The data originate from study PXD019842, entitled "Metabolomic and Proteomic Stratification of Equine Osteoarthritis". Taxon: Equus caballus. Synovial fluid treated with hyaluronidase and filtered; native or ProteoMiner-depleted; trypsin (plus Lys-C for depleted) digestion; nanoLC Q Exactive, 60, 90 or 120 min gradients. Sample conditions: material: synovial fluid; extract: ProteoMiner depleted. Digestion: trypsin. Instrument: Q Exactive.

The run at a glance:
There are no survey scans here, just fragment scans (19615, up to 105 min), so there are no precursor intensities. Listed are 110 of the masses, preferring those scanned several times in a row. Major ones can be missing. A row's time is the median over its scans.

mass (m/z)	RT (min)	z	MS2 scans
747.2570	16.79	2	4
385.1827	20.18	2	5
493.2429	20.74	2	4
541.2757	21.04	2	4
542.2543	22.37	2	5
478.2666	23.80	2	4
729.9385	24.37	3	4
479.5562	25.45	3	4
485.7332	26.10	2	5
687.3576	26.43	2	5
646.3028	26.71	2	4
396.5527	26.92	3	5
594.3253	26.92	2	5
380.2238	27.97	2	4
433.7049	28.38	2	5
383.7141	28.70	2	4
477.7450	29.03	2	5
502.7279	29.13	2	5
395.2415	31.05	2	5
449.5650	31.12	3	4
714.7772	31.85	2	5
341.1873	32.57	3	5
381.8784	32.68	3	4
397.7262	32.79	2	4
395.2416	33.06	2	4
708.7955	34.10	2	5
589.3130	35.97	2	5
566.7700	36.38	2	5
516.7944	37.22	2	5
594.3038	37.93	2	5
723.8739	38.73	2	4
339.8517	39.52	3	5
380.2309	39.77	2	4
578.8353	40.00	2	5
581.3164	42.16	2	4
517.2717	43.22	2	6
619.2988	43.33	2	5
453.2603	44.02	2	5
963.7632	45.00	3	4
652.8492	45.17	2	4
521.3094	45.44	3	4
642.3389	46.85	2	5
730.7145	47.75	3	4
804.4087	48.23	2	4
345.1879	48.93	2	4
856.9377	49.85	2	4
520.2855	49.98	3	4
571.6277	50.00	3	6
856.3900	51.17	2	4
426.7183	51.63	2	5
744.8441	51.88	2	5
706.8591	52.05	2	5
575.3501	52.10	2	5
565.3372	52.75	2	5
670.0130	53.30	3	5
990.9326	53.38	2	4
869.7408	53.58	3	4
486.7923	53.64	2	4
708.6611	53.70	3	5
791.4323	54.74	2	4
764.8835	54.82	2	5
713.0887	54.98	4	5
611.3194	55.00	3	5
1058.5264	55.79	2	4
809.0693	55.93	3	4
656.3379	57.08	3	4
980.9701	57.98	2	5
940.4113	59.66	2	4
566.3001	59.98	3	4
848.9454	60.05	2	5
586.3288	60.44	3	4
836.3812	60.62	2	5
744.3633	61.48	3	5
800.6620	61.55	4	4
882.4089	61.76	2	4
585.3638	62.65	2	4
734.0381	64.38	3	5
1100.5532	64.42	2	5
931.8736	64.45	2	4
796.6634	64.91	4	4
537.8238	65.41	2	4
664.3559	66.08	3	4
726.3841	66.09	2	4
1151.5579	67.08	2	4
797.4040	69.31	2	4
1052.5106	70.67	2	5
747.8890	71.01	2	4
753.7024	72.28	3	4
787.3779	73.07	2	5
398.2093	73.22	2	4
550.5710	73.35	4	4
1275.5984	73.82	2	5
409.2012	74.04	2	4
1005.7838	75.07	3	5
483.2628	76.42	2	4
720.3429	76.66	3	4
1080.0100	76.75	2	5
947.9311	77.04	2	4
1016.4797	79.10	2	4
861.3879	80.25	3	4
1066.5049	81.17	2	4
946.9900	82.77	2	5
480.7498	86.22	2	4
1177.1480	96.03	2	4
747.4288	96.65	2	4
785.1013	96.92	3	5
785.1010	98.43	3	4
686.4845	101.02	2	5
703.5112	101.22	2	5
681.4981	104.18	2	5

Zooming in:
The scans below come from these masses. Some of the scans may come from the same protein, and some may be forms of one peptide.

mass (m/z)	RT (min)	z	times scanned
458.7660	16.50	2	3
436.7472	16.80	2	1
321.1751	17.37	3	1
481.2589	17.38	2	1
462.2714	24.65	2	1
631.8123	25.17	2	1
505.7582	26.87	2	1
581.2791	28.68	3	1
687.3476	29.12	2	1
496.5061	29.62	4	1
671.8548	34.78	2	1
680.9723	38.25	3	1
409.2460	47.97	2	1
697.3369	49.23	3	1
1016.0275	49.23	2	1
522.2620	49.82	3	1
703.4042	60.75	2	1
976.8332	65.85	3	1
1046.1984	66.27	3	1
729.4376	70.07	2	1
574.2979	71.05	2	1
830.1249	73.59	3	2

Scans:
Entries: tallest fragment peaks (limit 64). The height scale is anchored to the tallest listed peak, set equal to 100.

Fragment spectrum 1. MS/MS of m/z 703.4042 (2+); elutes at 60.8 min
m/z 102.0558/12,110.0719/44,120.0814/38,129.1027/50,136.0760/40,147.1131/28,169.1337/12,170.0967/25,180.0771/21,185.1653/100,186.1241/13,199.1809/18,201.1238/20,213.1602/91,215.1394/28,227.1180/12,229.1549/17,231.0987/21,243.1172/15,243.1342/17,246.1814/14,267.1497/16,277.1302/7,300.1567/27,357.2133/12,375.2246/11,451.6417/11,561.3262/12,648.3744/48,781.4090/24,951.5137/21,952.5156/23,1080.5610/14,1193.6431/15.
Ranked matches: {"VLLEGLGYSVEVK": "99%"}
What each peak is: 147.1131 y1; 246.1814 y2; 375.2246 y3; 561.3262 y5; 781.4090 y7; 951.5137 y9; 1080.5610 y10; 1193.6431 y11; 213.1602 b2; 129.1027 y1-H2O; 229.1549 y2-NH3; 357.2133 y3-H2O; 185.1653 a2; 215.1394 internal-LE-CO; 243.1342 internal-LE; 300.1567 internal-LEG; 102.0558 imm. E; 136.0760 imm. Y; 952.5156 y9+i

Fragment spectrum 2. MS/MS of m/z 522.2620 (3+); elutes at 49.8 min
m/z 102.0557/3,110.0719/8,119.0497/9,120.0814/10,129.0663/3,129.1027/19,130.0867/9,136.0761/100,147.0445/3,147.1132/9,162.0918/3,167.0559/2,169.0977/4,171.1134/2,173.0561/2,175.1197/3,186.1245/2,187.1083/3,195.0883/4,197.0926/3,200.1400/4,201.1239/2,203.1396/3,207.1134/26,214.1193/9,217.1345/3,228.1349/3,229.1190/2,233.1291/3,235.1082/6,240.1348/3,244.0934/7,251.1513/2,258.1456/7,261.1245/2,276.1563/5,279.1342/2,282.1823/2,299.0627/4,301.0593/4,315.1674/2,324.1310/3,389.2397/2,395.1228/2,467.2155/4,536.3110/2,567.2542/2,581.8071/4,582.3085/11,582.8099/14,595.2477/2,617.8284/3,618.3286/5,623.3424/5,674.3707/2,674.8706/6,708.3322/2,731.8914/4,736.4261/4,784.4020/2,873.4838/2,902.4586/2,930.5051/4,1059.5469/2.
Ranked matches: {"YAGDVEGHLSFLEK": "99%"}
What each peak is: 147.1132 y1; 276.1563 y2; 389.2397 y3; 536.3110 y4; 623.3424 y5; 736.4261 y6; 873.4838 y7; 930.5051 y8; 1059.5469 y9; 235.1082 b2; 129.1027 y1-H2O; 130.0867 y1-NH3; 258.1456 y2-H2O; 207.1134 a2; 129.0663 internal-AG; 173.0561 internal-GD; 195.0883 internal-GH; 201.1239 internal-LS; 229.1190 internal-VE; 244.0934 internal-AGD; 251.1513 internal-HL; 324.1310 internal-EGH; 102.0557 imm. E; 110.0719 imm. H; 120.0814 imm. F; 136.0761 imm. Y

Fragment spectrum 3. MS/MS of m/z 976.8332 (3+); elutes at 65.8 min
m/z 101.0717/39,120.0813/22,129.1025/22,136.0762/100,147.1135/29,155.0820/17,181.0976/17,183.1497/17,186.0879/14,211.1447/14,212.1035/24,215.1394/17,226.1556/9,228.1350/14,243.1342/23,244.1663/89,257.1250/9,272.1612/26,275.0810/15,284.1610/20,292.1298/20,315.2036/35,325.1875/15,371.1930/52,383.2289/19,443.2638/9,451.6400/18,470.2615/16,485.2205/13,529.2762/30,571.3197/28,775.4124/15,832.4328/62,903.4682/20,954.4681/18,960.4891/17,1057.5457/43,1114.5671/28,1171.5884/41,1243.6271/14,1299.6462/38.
Ranked matches: {"LEQVC(cam)NPIITGLYQGAGGPGAGGFGAQAPK": "99%"}
What each peak is: 147.1135 y1; 244.1663 y2; 315.2036 y3; 443.2638 y4; 571.3197 y6; 775.4124 y8; 832.4328 y9; 903.4682 y10; 960.4891 y11; 1057.5457 y12; 529.2762 y12²⁺; 1114.5671 y13; 1171.5884 y14; 1299.6462 y16; 243.1342 b2; 371.1930 b3; 470.2615 b4; 954.4681 b8; 129.1025 y1-H2O; 226.1556 y2-H2O; 215.1394 a2; 155.0820 internal-GP; 183.1497 internal-PI-CO; 186.0879 internal-QG; 211.1447 internal-PI; 212.1035 internal-NP; 228.1350 internal-QV; 257.1250 internal-QGA; 272.1612 internal-ITG; 275.0810 internal-C(cam)N; 292.1298 internal-YQ; 325.1875 internal-NPI; 485.2205 internal-C(cam)NPI; 101.0717 imm. Q; 120.0813 imm. F; 136.0762 imm. Y

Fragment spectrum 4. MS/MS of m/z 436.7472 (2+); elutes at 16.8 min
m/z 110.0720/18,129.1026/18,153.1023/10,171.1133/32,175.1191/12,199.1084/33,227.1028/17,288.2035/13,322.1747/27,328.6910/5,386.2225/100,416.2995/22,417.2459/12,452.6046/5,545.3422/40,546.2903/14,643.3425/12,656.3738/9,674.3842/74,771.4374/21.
Ranked matches: {"TPEKELR": "60%", "TPEEIRK": "35%"}
What each peak is, taking the likeliest candidate: 175.1191 y1; 288.2035 y2; 417.2459 y3; 545.3422 y4; 674.3842 y5; 771.4374 y6; 386.2225 y6²⁺; 199.1084 b2; 656.3738 y5-H2O; 328.6910 y5-H2O²⁺; 171.1133 a2; 227.1028 internal-PE

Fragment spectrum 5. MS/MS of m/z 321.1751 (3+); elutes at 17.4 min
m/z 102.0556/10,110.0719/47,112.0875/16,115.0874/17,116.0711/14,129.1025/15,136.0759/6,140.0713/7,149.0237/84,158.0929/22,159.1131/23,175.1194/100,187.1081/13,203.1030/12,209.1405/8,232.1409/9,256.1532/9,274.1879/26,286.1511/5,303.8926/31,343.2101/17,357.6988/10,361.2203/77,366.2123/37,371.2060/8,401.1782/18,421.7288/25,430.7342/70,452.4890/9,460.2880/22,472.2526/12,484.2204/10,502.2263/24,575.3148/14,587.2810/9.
Ranked matches: {"TERDVSVR": "99%"}
What each peak is: 175.1194 y1; 274.1879 y2; 361.2203 y3; 460.2880 y4; 575.3148 y5; 366.2123 y6²⁺; 430.7342 y7²⁺; 502.2263 b4; 158.0929 y1-NH3; 343.2101 y3-H2O; 357.6988 y6-NH3²⁺; 421.7288 y7-H2O²⁺; 484.2204 b4-H2O; 203.1030 a2; 159.1131 internal-VS-CO; 187.1081 internal-VS; 286.1511 internal-ER; 371.2060 internal-RDV; 401.1782 internal-ERD; 102.0556 imm. E; 112.0875 imm. R-NH3

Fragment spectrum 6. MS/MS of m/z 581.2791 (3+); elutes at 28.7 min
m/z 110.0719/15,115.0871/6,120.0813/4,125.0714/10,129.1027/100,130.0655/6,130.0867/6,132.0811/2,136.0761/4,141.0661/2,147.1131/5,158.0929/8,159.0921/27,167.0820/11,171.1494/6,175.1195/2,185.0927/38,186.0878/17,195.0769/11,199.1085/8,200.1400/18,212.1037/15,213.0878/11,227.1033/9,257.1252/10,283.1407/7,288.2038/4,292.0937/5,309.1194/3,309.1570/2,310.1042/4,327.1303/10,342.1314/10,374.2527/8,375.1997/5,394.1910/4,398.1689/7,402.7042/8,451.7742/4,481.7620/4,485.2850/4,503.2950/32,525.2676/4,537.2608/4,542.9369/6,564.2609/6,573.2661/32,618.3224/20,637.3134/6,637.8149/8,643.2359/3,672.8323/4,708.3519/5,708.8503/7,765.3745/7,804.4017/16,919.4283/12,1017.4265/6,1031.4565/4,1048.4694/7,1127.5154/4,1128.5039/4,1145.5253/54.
Ranked matches: {"DPNAAKPEDWDERAK": "99%"}
What each peak is: 147.1131 y1; 374.2527 y3; 503.2950 y4; 618.3224 y5; 804.4017 y6; 402.7042 y6²⁺; 919.4283 y7; 1048.4694 y8; 1145.5253 y9; 573.2661 y9²⁺; 637.3134 y10²⁺; 672.8323 y11²⁺; 708.3519 y12²⁺; 765.3745 y13²⁺; 542.9369 y14³⁺; 213.0878 b2; 327.1303 b3; 398.1689 b4; 129.1027 y1-H2O; 130.0867 y1-NH3; 200.1400 y2-H2O; 485.2850 y4-H2O; 394.1910 y6-NH3²⁺; 1127.5154 y9-H2O; 1128.5039 y9-NH3; 564.2609 y9-H2O²⁺; 195.0769 b2-H2O; 309.1194 b3-H2O; 310.1042 b3-NH3; 185.0927 a2; 158.0929 internal-NA-CO; 186.0878 internal-NA; 199.1085 internal-PE-CO; 212.1037 internal-PN; 227.1033 internal-PE; 257.1252 internal-NAA; 283.1407 internal-PNA; 342.1314 internal-PED; 643.2359 internal-PEDWD; 159.0921 imm. W; 637.8149 y10²⁺+i; 708.8503 y12²⁺+i

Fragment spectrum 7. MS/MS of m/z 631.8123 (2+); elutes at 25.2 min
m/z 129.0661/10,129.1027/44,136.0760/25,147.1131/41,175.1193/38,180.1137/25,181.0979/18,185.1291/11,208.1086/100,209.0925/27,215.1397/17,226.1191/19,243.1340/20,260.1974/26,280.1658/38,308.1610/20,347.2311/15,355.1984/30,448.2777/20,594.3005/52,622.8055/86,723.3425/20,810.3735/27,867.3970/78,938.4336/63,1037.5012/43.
Ranked matches: {"QPVAGSEGAQYR": "99%"}
What each peak is: 175.1193 y1; 594.3005 y5; 723.3425 y6; 810.3735 y7; 867.3970 y8; 938.4336 y9; 1037.5012 y10; 226.1191 b2; 208.1086 b2-H2O; 209.0925 b2-NH3; 308.1610 b3-NH3; 622.8055 precursor-H2O²⁺; 129.0661 internal-AG; 136.0760 imm. Y

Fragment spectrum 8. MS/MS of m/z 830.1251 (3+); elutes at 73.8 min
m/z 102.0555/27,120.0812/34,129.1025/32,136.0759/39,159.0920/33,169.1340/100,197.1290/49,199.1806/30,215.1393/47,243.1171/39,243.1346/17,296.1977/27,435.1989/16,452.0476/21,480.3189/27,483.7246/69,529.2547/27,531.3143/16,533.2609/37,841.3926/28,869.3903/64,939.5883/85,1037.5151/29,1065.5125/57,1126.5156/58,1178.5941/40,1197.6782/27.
Ranked matches: {"AWRDPNEPVLLEEPVVLALAEK": "90%"}
What each peak is: 531.3143 y5; 939.5883 y9; 1197.6782 y11; 529.2547 b4; 869.3903 b7; 435.1989 b7²⁺; 483.7246 b8²⁺; 1065.5125 b9; 533.2609 b9²⁺; 1178.5941 b10; 129.1025 y1-H2O; 841.3926 a7; 1037.5151 a9; 169.1340 internal-PV-CO; 197.1290 internal-PV; 215.1393 internal-LE-CO; 243.1346 internal-LE; 296.1977 internal-PVV; 480.3189 internal-PVVLA; 102.0555 imm. E; 159.0920 imm. W

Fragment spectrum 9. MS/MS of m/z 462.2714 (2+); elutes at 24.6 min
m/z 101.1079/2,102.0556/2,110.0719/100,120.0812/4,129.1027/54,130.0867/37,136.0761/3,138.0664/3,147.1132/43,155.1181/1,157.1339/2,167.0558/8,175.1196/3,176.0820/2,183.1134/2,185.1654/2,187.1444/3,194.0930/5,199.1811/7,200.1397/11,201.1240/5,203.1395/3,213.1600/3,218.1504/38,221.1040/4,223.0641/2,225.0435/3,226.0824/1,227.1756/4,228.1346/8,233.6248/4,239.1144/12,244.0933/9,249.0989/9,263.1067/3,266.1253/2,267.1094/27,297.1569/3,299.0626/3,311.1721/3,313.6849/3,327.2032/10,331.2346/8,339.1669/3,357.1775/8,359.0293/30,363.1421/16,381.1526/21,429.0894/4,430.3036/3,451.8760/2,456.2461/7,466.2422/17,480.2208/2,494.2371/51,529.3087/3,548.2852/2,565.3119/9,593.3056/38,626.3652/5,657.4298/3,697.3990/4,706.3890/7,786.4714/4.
Ranked matches: {"HVLGEGLAK": "35%"}
What each peak is: 147.1132 y1; 218.1504 y2; 331.2346 y3; 786.4714 y8; 593.3056 b6; 297.1569 b6²⁺; 706.3890 b7; 129.1027 y1-H2O; 130.0867 y1-NH3; 200.1397 y2-H2O; 201.1240 y2-NH3; 565.3119 a6; 185.1654 internal-VL-CO; 213.1600 internal-VL; 226.0824 internal-GEG-H2O; 244.0933 internal-GEG; 357.1775 internal-LGEG; 101.1079 imm. K; 102.0556 imm. E; 110.0719 imm. H

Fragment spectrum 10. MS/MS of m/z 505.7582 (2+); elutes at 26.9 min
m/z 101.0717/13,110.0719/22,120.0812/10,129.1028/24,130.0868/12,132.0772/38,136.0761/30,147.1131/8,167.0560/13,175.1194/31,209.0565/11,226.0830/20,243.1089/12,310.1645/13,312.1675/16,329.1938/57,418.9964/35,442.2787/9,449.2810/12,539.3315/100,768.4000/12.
Ranked matches: {"NQNDPLPGR": "99%"}
What each peak is: 175.1194 y1; 329.1938 y3; 442.2787 y4; 539.3315 y5; 768.4000 y7; 243.1089 b2; 312.1675 y3-NH3; 226.0830 b2-NH3; 101.0717 imm. Q

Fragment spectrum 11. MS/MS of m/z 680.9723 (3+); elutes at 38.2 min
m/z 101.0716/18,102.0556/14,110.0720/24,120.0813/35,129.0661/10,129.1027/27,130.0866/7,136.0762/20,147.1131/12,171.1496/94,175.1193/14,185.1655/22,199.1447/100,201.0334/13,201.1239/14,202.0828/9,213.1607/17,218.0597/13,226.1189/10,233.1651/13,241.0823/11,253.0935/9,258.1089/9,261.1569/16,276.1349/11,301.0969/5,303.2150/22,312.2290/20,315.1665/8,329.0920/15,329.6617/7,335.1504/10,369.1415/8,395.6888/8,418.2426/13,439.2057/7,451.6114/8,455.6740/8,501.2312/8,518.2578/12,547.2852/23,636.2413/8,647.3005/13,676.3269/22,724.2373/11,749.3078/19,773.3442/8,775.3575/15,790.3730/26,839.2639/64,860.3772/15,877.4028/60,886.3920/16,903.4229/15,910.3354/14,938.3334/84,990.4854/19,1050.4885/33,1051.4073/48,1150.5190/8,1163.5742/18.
Ranked matches: {"C(pyrocam)GQEEHDVLLSNEEDRK": "75%"}
What each peak is: 147.1131 y1; 303.2150 y2; 418.2426 y3; 547.2852 y4; 676.3269 y5; 790.3730 y6; 395.6888 y6²⁺; 877.4028 y7; 439.2057 y7²⁺; 990.4854 y8; 201.0334 b2; 329.0920 b3; 724.2373 b6; 839.2639 b7; 938.3334 b8; 129.1027 y1-H2O; 130.0866 y1-NH3; 329.6617 y5-H2O²⁺; 773.3442 y6-NH3; 860.3772 y7-NH3; 301.0969 a3; 910.3354 a8; 185.1655 internal-VL-CO; 201.1239 internal-LS; 202.0828 internal-SN; 213.1607 internal-VL; 253.0935 internal-HD; 258.1089 internal-QE; 315.1665 internal-LSN; 101.0716 imm. Q; 102.0556 imm. E; 110.0720 imm. H

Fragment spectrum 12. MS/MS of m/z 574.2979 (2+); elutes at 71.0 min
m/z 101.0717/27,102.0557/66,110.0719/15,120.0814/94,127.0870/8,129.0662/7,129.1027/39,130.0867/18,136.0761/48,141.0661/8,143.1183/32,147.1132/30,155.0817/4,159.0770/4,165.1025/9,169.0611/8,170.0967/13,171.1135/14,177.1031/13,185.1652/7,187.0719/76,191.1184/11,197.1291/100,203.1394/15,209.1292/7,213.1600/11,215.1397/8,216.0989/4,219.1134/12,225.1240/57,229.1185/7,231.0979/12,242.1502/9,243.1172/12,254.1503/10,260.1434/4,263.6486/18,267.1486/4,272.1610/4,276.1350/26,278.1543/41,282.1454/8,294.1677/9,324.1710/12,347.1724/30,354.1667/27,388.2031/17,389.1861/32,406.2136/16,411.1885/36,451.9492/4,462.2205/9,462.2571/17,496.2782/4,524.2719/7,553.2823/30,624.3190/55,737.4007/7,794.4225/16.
Ranked matches: {"(pyro)-QLEGLAFQMK": "99%"}
What each peak is: 147.1132 y1; 278.1543 y2; 406.2136 y3; 553.2823 y4; 624.3190 y5; 737.4007 y6; 794.4225 y7; 225.1240 b2; 354.1667 b3; 411.1885 b4; 524.2719 b5; 129.1027 y1-H2O; 130.0867 y1-NH3; 260.1434 y2-H2O; 388.2031 y3-H2O; 389.1861 y3-NH3; 197.1291 a2; 496.2782 a5; 143.1183 internal-GL-CO; 159.0770 internal-EG-CO; 169.0611 internal-EG-H2O; 171.1135 internal-GL; 187.0719 internal-EG; 191.1184 internal-AF-CO; 219.1134 internal-AF; 242.1502 internal-GLA; 276.1350 internal-FQ; 347.1724 internal-AFQ; 101.0717 imm. Q; 102.0557 imm. E; 120.0814 imm. F

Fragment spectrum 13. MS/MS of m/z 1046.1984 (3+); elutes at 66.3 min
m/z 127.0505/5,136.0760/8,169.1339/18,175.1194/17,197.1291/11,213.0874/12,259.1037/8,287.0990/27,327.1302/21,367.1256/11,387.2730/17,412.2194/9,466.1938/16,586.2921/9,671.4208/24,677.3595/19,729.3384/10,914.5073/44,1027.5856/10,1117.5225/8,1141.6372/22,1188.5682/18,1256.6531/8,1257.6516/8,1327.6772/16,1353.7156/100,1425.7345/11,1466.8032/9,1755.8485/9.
Ranked matches: {"N(deam)GNPVAENFRVEEVNLPDNINEGQVLVR": "70%", "NGN(deam)PVAENFRVEEVNLPDNINEGQVLVR": "20%"}
What each peak is, taking the likeliest candidate: 175.1194 y1; 387.2730 y3; 671.4208 y6; 914.5073 y8; 1027.5856 y9; 1141.6372 y10; 1256.6531 y11; 1353.7156 y12; 677.3595 y12²⁺; 1466.8032 y13; 1327.6772 y23²⁺; 1425.7345 y25²⁺; 287.0990 b3; 729.3384 b13²⁺; 367.1256 b4-NH3; 466.1938 b5-NH3; 259.1037 a3; 169.1339 internal-PV-CO; 197.1291 internal-PV; 213.0874 internal-PD; 327.1302 internal-PDN; 1257.6516 y11+i

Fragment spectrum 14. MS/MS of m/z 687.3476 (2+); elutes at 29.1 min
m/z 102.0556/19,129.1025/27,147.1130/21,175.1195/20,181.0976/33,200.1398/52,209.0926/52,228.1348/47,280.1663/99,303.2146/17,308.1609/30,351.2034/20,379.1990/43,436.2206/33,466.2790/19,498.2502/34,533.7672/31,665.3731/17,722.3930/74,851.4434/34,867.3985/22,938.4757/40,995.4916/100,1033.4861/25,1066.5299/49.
Ranked matches: {"(pyro)-QPVAGSEGAQYRK": "99%"}
What each peak is: 147.1130 y1; 303.2146 y2; 466.2790 y3; 665.3731 y5; 722.3930 y6; 851.4434 y7; 938.4757 y8; 995.4916 y9; 498.2502 y9²⁺; 1066.5299 y10; 533.7672 y10²⁺; 209.0926 b2; 308.1609 b3; 379.1990 b4; 436.2206 b5; 129.1025 y1-H2O; 181.0976 a2; 280.1663 a3; 351.2034 a4; 228.1348 internal-VAG; 102.0556 imm. E

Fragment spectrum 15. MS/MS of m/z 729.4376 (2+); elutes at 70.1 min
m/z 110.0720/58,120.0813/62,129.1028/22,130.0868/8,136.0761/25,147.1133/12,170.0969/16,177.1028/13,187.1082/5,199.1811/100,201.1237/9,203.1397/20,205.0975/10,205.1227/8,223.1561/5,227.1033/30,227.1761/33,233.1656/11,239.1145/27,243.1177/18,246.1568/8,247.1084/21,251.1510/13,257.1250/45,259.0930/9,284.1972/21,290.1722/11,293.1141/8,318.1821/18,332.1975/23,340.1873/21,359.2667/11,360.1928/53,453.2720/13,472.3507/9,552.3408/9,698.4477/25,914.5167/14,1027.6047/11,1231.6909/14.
Ranked matches: {"LIGFLSEPEILVK": "99%"}
What each peak is: 147.1133 y1; 359.2667 y3; 472.3507 y4; 698.4477 y6; 914.5167 y8; 1027.6047 y9; 1231.6909 y11; 227.1761 b2; 284.1972 b3; 129.1028 y1-H2O; 130.0868 y1-NH3; 199.1811 a2; 318.1821 internal-IGF; 340.1873 internal-PEI; 453.2720 internal-PEIL; 552.3408 internal-PEILV; 120.0813 imm. F

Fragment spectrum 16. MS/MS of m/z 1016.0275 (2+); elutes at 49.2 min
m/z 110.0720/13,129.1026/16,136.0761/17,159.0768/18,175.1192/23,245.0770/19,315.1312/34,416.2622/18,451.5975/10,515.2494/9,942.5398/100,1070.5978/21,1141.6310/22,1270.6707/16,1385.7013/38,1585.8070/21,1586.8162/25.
Ranked matches: {"ASSSISIDEAQPTTNIQIR": "99%"}
What each peak is: 175.1192 y1; 416.2622 y3; 942.5398 y8; 1070.5978 y9; 1141.6310 y10; 1270.6707 y11; 1385.7013 y12; 1585.8070 y14; 159.0768 b2; 315.1312 b4-H2O; 515.2494 b6-H2O; 245.0770 internal-DE; 1586.8162 y14+i

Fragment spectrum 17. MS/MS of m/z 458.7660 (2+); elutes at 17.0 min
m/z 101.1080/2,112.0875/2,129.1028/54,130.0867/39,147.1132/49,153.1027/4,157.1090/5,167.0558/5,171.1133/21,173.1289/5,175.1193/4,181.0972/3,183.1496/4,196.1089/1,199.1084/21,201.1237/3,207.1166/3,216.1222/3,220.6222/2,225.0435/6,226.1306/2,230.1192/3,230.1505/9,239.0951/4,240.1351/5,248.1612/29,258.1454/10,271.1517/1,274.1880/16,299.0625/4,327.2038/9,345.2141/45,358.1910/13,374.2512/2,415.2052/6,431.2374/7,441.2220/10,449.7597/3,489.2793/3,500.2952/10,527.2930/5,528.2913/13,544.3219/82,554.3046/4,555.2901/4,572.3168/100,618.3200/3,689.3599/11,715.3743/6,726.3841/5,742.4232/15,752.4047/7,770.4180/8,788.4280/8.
Ranked matches: {"RNSTIPTK": "90%"}
What each peak is: 147.1132 y1; 248.1612 y2; 345.2141 y3; 271.1517 b2; 230.1192 b4²⁺; 572.3168 b5; 770.4180 b7; 129.1028 y1-H2O; 130.0867 y1-NH3; 230.1505 y2-H2O; 327.2038 y3-H2O; 441.2220 b4-H2O; 554.3046 b5-H2O; 555.2901 b5-NH3; 752.4047 b7-H2O; 544.3219 a5; 742.4232 a7; 449.7597 precursor-H2O²⁺; 171.1133 internal-PT-CO; 181.0972 internal-PT-H2O; 199.1084 internal-PT; 101.1080 imm. K; 112.0875 imm. R-NH3

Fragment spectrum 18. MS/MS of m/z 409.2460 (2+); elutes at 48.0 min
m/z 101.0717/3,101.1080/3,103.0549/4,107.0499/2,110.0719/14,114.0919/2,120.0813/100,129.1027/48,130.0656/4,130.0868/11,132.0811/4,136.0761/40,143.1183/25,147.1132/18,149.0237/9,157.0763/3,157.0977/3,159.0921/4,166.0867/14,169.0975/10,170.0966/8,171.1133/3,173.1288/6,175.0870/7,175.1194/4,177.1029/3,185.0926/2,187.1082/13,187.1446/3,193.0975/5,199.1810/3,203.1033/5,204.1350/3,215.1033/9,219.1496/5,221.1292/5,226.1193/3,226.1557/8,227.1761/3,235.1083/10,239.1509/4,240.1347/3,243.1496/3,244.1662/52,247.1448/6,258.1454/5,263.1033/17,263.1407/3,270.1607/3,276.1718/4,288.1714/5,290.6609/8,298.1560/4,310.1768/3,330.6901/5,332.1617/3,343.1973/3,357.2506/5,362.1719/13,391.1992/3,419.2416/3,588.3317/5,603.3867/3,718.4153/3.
Ranked matches: {"VDFVIPK": "90%"}
What each peak is: 147.1132 y1; 244.1662 y2; 357.2506 y3; 603.3867 y5; 718.4153 y6; 215.1033 b2; 362.1719 b3; 129.1027 y1-H2O; 130.0868 y1-NH3; 226.1557 y2-H2O; 187.1082 a2; 101.1080 imm. K; 120.0813 imm. F

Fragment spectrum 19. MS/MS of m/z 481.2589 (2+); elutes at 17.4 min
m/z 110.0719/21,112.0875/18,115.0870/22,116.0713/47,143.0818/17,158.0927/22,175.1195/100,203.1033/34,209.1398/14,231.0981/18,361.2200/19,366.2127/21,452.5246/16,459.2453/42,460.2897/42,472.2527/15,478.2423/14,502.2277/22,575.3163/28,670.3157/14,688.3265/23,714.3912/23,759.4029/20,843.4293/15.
Same neutral mass as scan 5, at another charge and at about the same time. Recurring here: scan 5's b4, y1, y3, y4, y5 and y6²⁺.
Ranked matches: {"TERDVSVR": "99%"}
What each peak is: 175.1195 y1; 361.2200 y3; 460.2897 y4; 575.3163 y5; 366.2127 y6²⁺; 231.0981 b2; 502.2277 b4; 688.3265 b6; 158.0927 y1-NH3; 714.3912 y6-NH3; 843.4293 y7-NH3; 670.3157 b6-H2O; 203.1033 a2; 472.2527 precursor-H2O²⁺; 112.0875 imm. R-NH3

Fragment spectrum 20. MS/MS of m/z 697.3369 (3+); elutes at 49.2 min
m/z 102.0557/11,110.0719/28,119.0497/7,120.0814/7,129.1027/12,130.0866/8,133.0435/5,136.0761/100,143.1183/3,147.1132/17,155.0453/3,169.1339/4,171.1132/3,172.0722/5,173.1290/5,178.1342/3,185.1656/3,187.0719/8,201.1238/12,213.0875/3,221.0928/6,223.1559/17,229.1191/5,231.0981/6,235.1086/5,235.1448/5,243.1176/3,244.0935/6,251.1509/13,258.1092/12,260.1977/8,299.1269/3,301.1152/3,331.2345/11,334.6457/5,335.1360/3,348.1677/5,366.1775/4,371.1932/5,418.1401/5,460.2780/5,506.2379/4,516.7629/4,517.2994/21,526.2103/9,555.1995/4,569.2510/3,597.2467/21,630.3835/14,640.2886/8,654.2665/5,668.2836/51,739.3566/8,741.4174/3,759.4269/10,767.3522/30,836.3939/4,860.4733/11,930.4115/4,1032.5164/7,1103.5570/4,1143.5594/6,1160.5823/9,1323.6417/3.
Ranked matches: {"HIDC(cam)AAVYGNETEIGEALK": "99%"}
What each peak is: 147.1132 y1; 260.1977 y2; 331.2345 y3; 460.2780 y4; 517.2994 y5; 630.3835 y6; 759.4269 y7; 860.4733 y8; 1103.5570 y10; 1160.5823 y11; 1323.6417 y12; 251.1509 b2; 366.1775 b3; 526.2103 b4; 597.2467 b5; 299.1269 b5²⁺; 668.2836 b6; 334.6457 b6²⁺; 767.3522 b7; 930.4115 b8; 129.1027 y1-H2O; 130.0866 y1-NH3; 741.4174 y7-H2O; 1143.5594 y11-NH3; 348.1677 b3-H2O; 223.1559 a2; 569.2510 a5; 640.2886 a6; 739.3566 a7; 143.1183 internal-AV-CO; 171.1132 internal-AV; 172.0722 internal-GN; 187.0719 internal-GE; 201.1238 internal-ID-CO; 213.0875 internal-ET-H2O; 221.0928 internal-YG; 229.1191 internal-ID; 231.0981 internal-ET; 244.0935 internal-NE; 258.1092 internal-GEA; 301.1152 internal-GNE; 335.1360 internal-YGN; 371.1932 internal-IGEA; 418.1401 internal-DC(cam)AA; 102.0557 imm. E; 110.0719 imm. H; 133.0435 imm. C(cam); 136.0761 imm. Y

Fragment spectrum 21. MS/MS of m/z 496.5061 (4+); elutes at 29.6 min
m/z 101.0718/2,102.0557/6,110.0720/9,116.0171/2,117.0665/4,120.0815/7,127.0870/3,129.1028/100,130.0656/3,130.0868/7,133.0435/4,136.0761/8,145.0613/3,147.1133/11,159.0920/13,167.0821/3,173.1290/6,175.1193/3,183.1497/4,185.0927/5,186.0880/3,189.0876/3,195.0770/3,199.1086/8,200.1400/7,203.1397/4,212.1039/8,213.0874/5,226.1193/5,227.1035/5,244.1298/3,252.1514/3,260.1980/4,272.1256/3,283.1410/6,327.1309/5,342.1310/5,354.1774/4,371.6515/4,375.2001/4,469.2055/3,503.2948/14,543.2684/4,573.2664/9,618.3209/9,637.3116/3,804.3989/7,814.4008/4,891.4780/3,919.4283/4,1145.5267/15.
Compared with scan 6, the neutral mass is about 241.18 Da heavier. Recurring here: scan 6's y1, y4, y5, y6, y7, y9, y9²⁺ and y10²⁺.
Ranked matches: {"IKDPNAAKPEDWDERAK": "90%"}
What each peak is: 147.1133 y1; 503.2948 y4; 252.1514 y4²⁺; 618.3209 y5; 804.3989 y6; 919.4283 y7; 1145.5267 y9; 573.2664 y9²⁺; 637.3116 y10²⁺; 129.1028 y1-H2O; 130.0868 y1-NH3; 200.1400 y2-H2O; 283.1410 internal-PNA; 327.1309 internal-DPN; 342.1310 internal-PED; 354.1774 internal-PNAA; 102.0557 imm. E; 159.0920 imm. W

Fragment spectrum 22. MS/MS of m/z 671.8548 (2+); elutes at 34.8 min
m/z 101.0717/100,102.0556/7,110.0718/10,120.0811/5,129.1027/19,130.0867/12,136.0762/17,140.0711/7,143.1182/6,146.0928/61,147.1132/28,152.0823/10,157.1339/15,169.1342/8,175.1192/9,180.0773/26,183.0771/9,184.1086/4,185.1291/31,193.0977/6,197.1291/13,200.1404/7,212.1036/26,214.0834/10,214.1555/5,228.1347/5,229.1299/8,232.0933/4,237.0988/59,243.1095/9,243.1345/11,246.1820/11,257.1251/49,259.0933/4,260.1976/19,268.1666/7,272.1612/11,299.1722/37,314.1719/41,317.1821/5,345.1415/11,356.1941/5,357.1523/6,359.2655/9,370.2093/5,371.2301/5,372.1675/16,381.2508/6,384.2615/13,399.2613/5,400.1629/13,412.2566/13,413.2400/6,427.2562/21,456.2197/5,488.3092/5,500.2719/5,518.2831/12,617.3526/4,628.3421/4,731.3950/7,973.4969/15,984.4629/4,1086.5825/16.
Ranked matches: {"(cam)-AQINQNVEELK": "75%"}
What each peak is: 147.1132 y1; 260.1976 y2; 518.2831 y4; 617.3526 y5; 731.3950 y6; 973.4969 y8; 1086.5825 y9; 257.1251 b2; 370.2093 b3; 129.1027 y1-H2O; 130.0867 y1-NH3; 371.2301 y3-H2O; 500.2719 y4-H2O; 101.0717 a1; 229.1299 a2; 356.1941 internal-QIN; 357.1523 internal-NQN; 456.2197 internal-NQNV; 102.0556 imm. E

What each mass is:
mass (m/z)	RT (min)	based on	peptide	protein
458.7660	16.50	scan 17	RNSTIPTK	HSPA1B
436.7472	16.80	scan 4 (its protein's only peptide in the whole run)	TPEKELR (uncertain)	L1 transposable element RRM domain-containing protein (A0A9L0S2N2), if the peptide is right (rests on one peptide)
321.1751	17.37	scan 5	TERDVSVR	AP2A2
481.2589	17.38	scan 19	TERDVSVR	AP2A2
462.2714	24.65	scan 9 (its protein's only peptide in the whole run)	HVLGEGLAK (only a guess)	Helicase with zinc finger (A0A9L0T5N6), if the peptide is right (rests on one peptide)
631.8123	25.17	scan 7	QPVAGSEGAQYR	TES
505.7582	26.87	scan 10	NQNDPLPGR	CSDE1
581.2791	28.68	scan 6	DPNAAKPEDWDERAK	Calreticulin (A0A9L0RBQ7)
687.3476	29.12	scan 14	(pyro)-QPVAGSEGAQYRK	TES
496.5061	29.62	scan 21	IKDPNAAKPEDWDERAK	Calreticulin (A0A9L0RBQ7)
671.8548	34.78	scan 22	(cam)-AQINQNVEELK (uncertain)	APOA4, if the peptide is right
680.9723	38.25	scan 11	C(pyrocam)GQEEHDVLLSNEEDRK (uncertain)	TES, if the peptide is right
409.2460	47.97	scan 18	VDFVIPK	CSDE1
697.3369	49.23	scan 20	HIDC(cam)AAVYGNETEIGEALK	AKR1A1
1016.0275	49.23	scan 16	ASSSISIDEAQPTTNIQIR	NSFL1C
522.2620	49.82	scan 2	YAGDVEGHLSFLEK	APOA4
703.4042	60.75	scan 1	VLLEGLGYSVEVK	CASP1
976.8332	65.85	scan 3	LEQVC(cam)NPIITGLYQGAGGPGAGGFGAQAPK	HSPA1B
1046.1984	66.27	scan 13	N(deam)GNPVAENFRVEEVNLPDNINEGQVLVR (uncertain)	PTGR2
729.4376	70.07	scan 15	LIGFLSEPEILVK	RIMOC1
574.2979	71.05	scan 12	(pyro)-QLEGLAFQMK	APOA4
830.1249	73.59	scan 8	AWRDPNEPVLLEEPVVLALAEK	AKR1A1

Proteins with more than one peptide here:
- Scans 2 and 12: 2 peptides of Apolipoprotein A-IV (APOA4, A0A5F5PEE6). These scans cover residues 237-246 and 332-345 of its 381 residues. Scan 22 may belong here too.
- Scans 3 and 17: 2 peptides of Heat shock protein family A (Hsp70) member 1B (HSPA1B, A0A9L0T578). These scans cover residues 436-443 and 619-648 of its 661 residues.
- Scans 6 and 21: 2 peptides of Calreticulin (A0A9L0RBQ7). These scans cover residues 208-224 of its 412 residues.
- Scans 7 and 14: 2 peptides of Testin (TES, Q2QLB2). These scans cover residues 135-147 of its 421 residues. Scan 11 may belong here too.
- Scans 8 and 20: 2 peptides of Aldo-keto reductase family 1 member A1 (AKR1A1, K9K2L1). These scans cover residues 42-60 and 218-239 of its 324 residues.
- Scans 10 and 18: 2 peptides of Cold shock domain-containing protein E1 (CSDE1, F6QY89). These scans cover residues 318-326 and 329-335 of its 838 residues.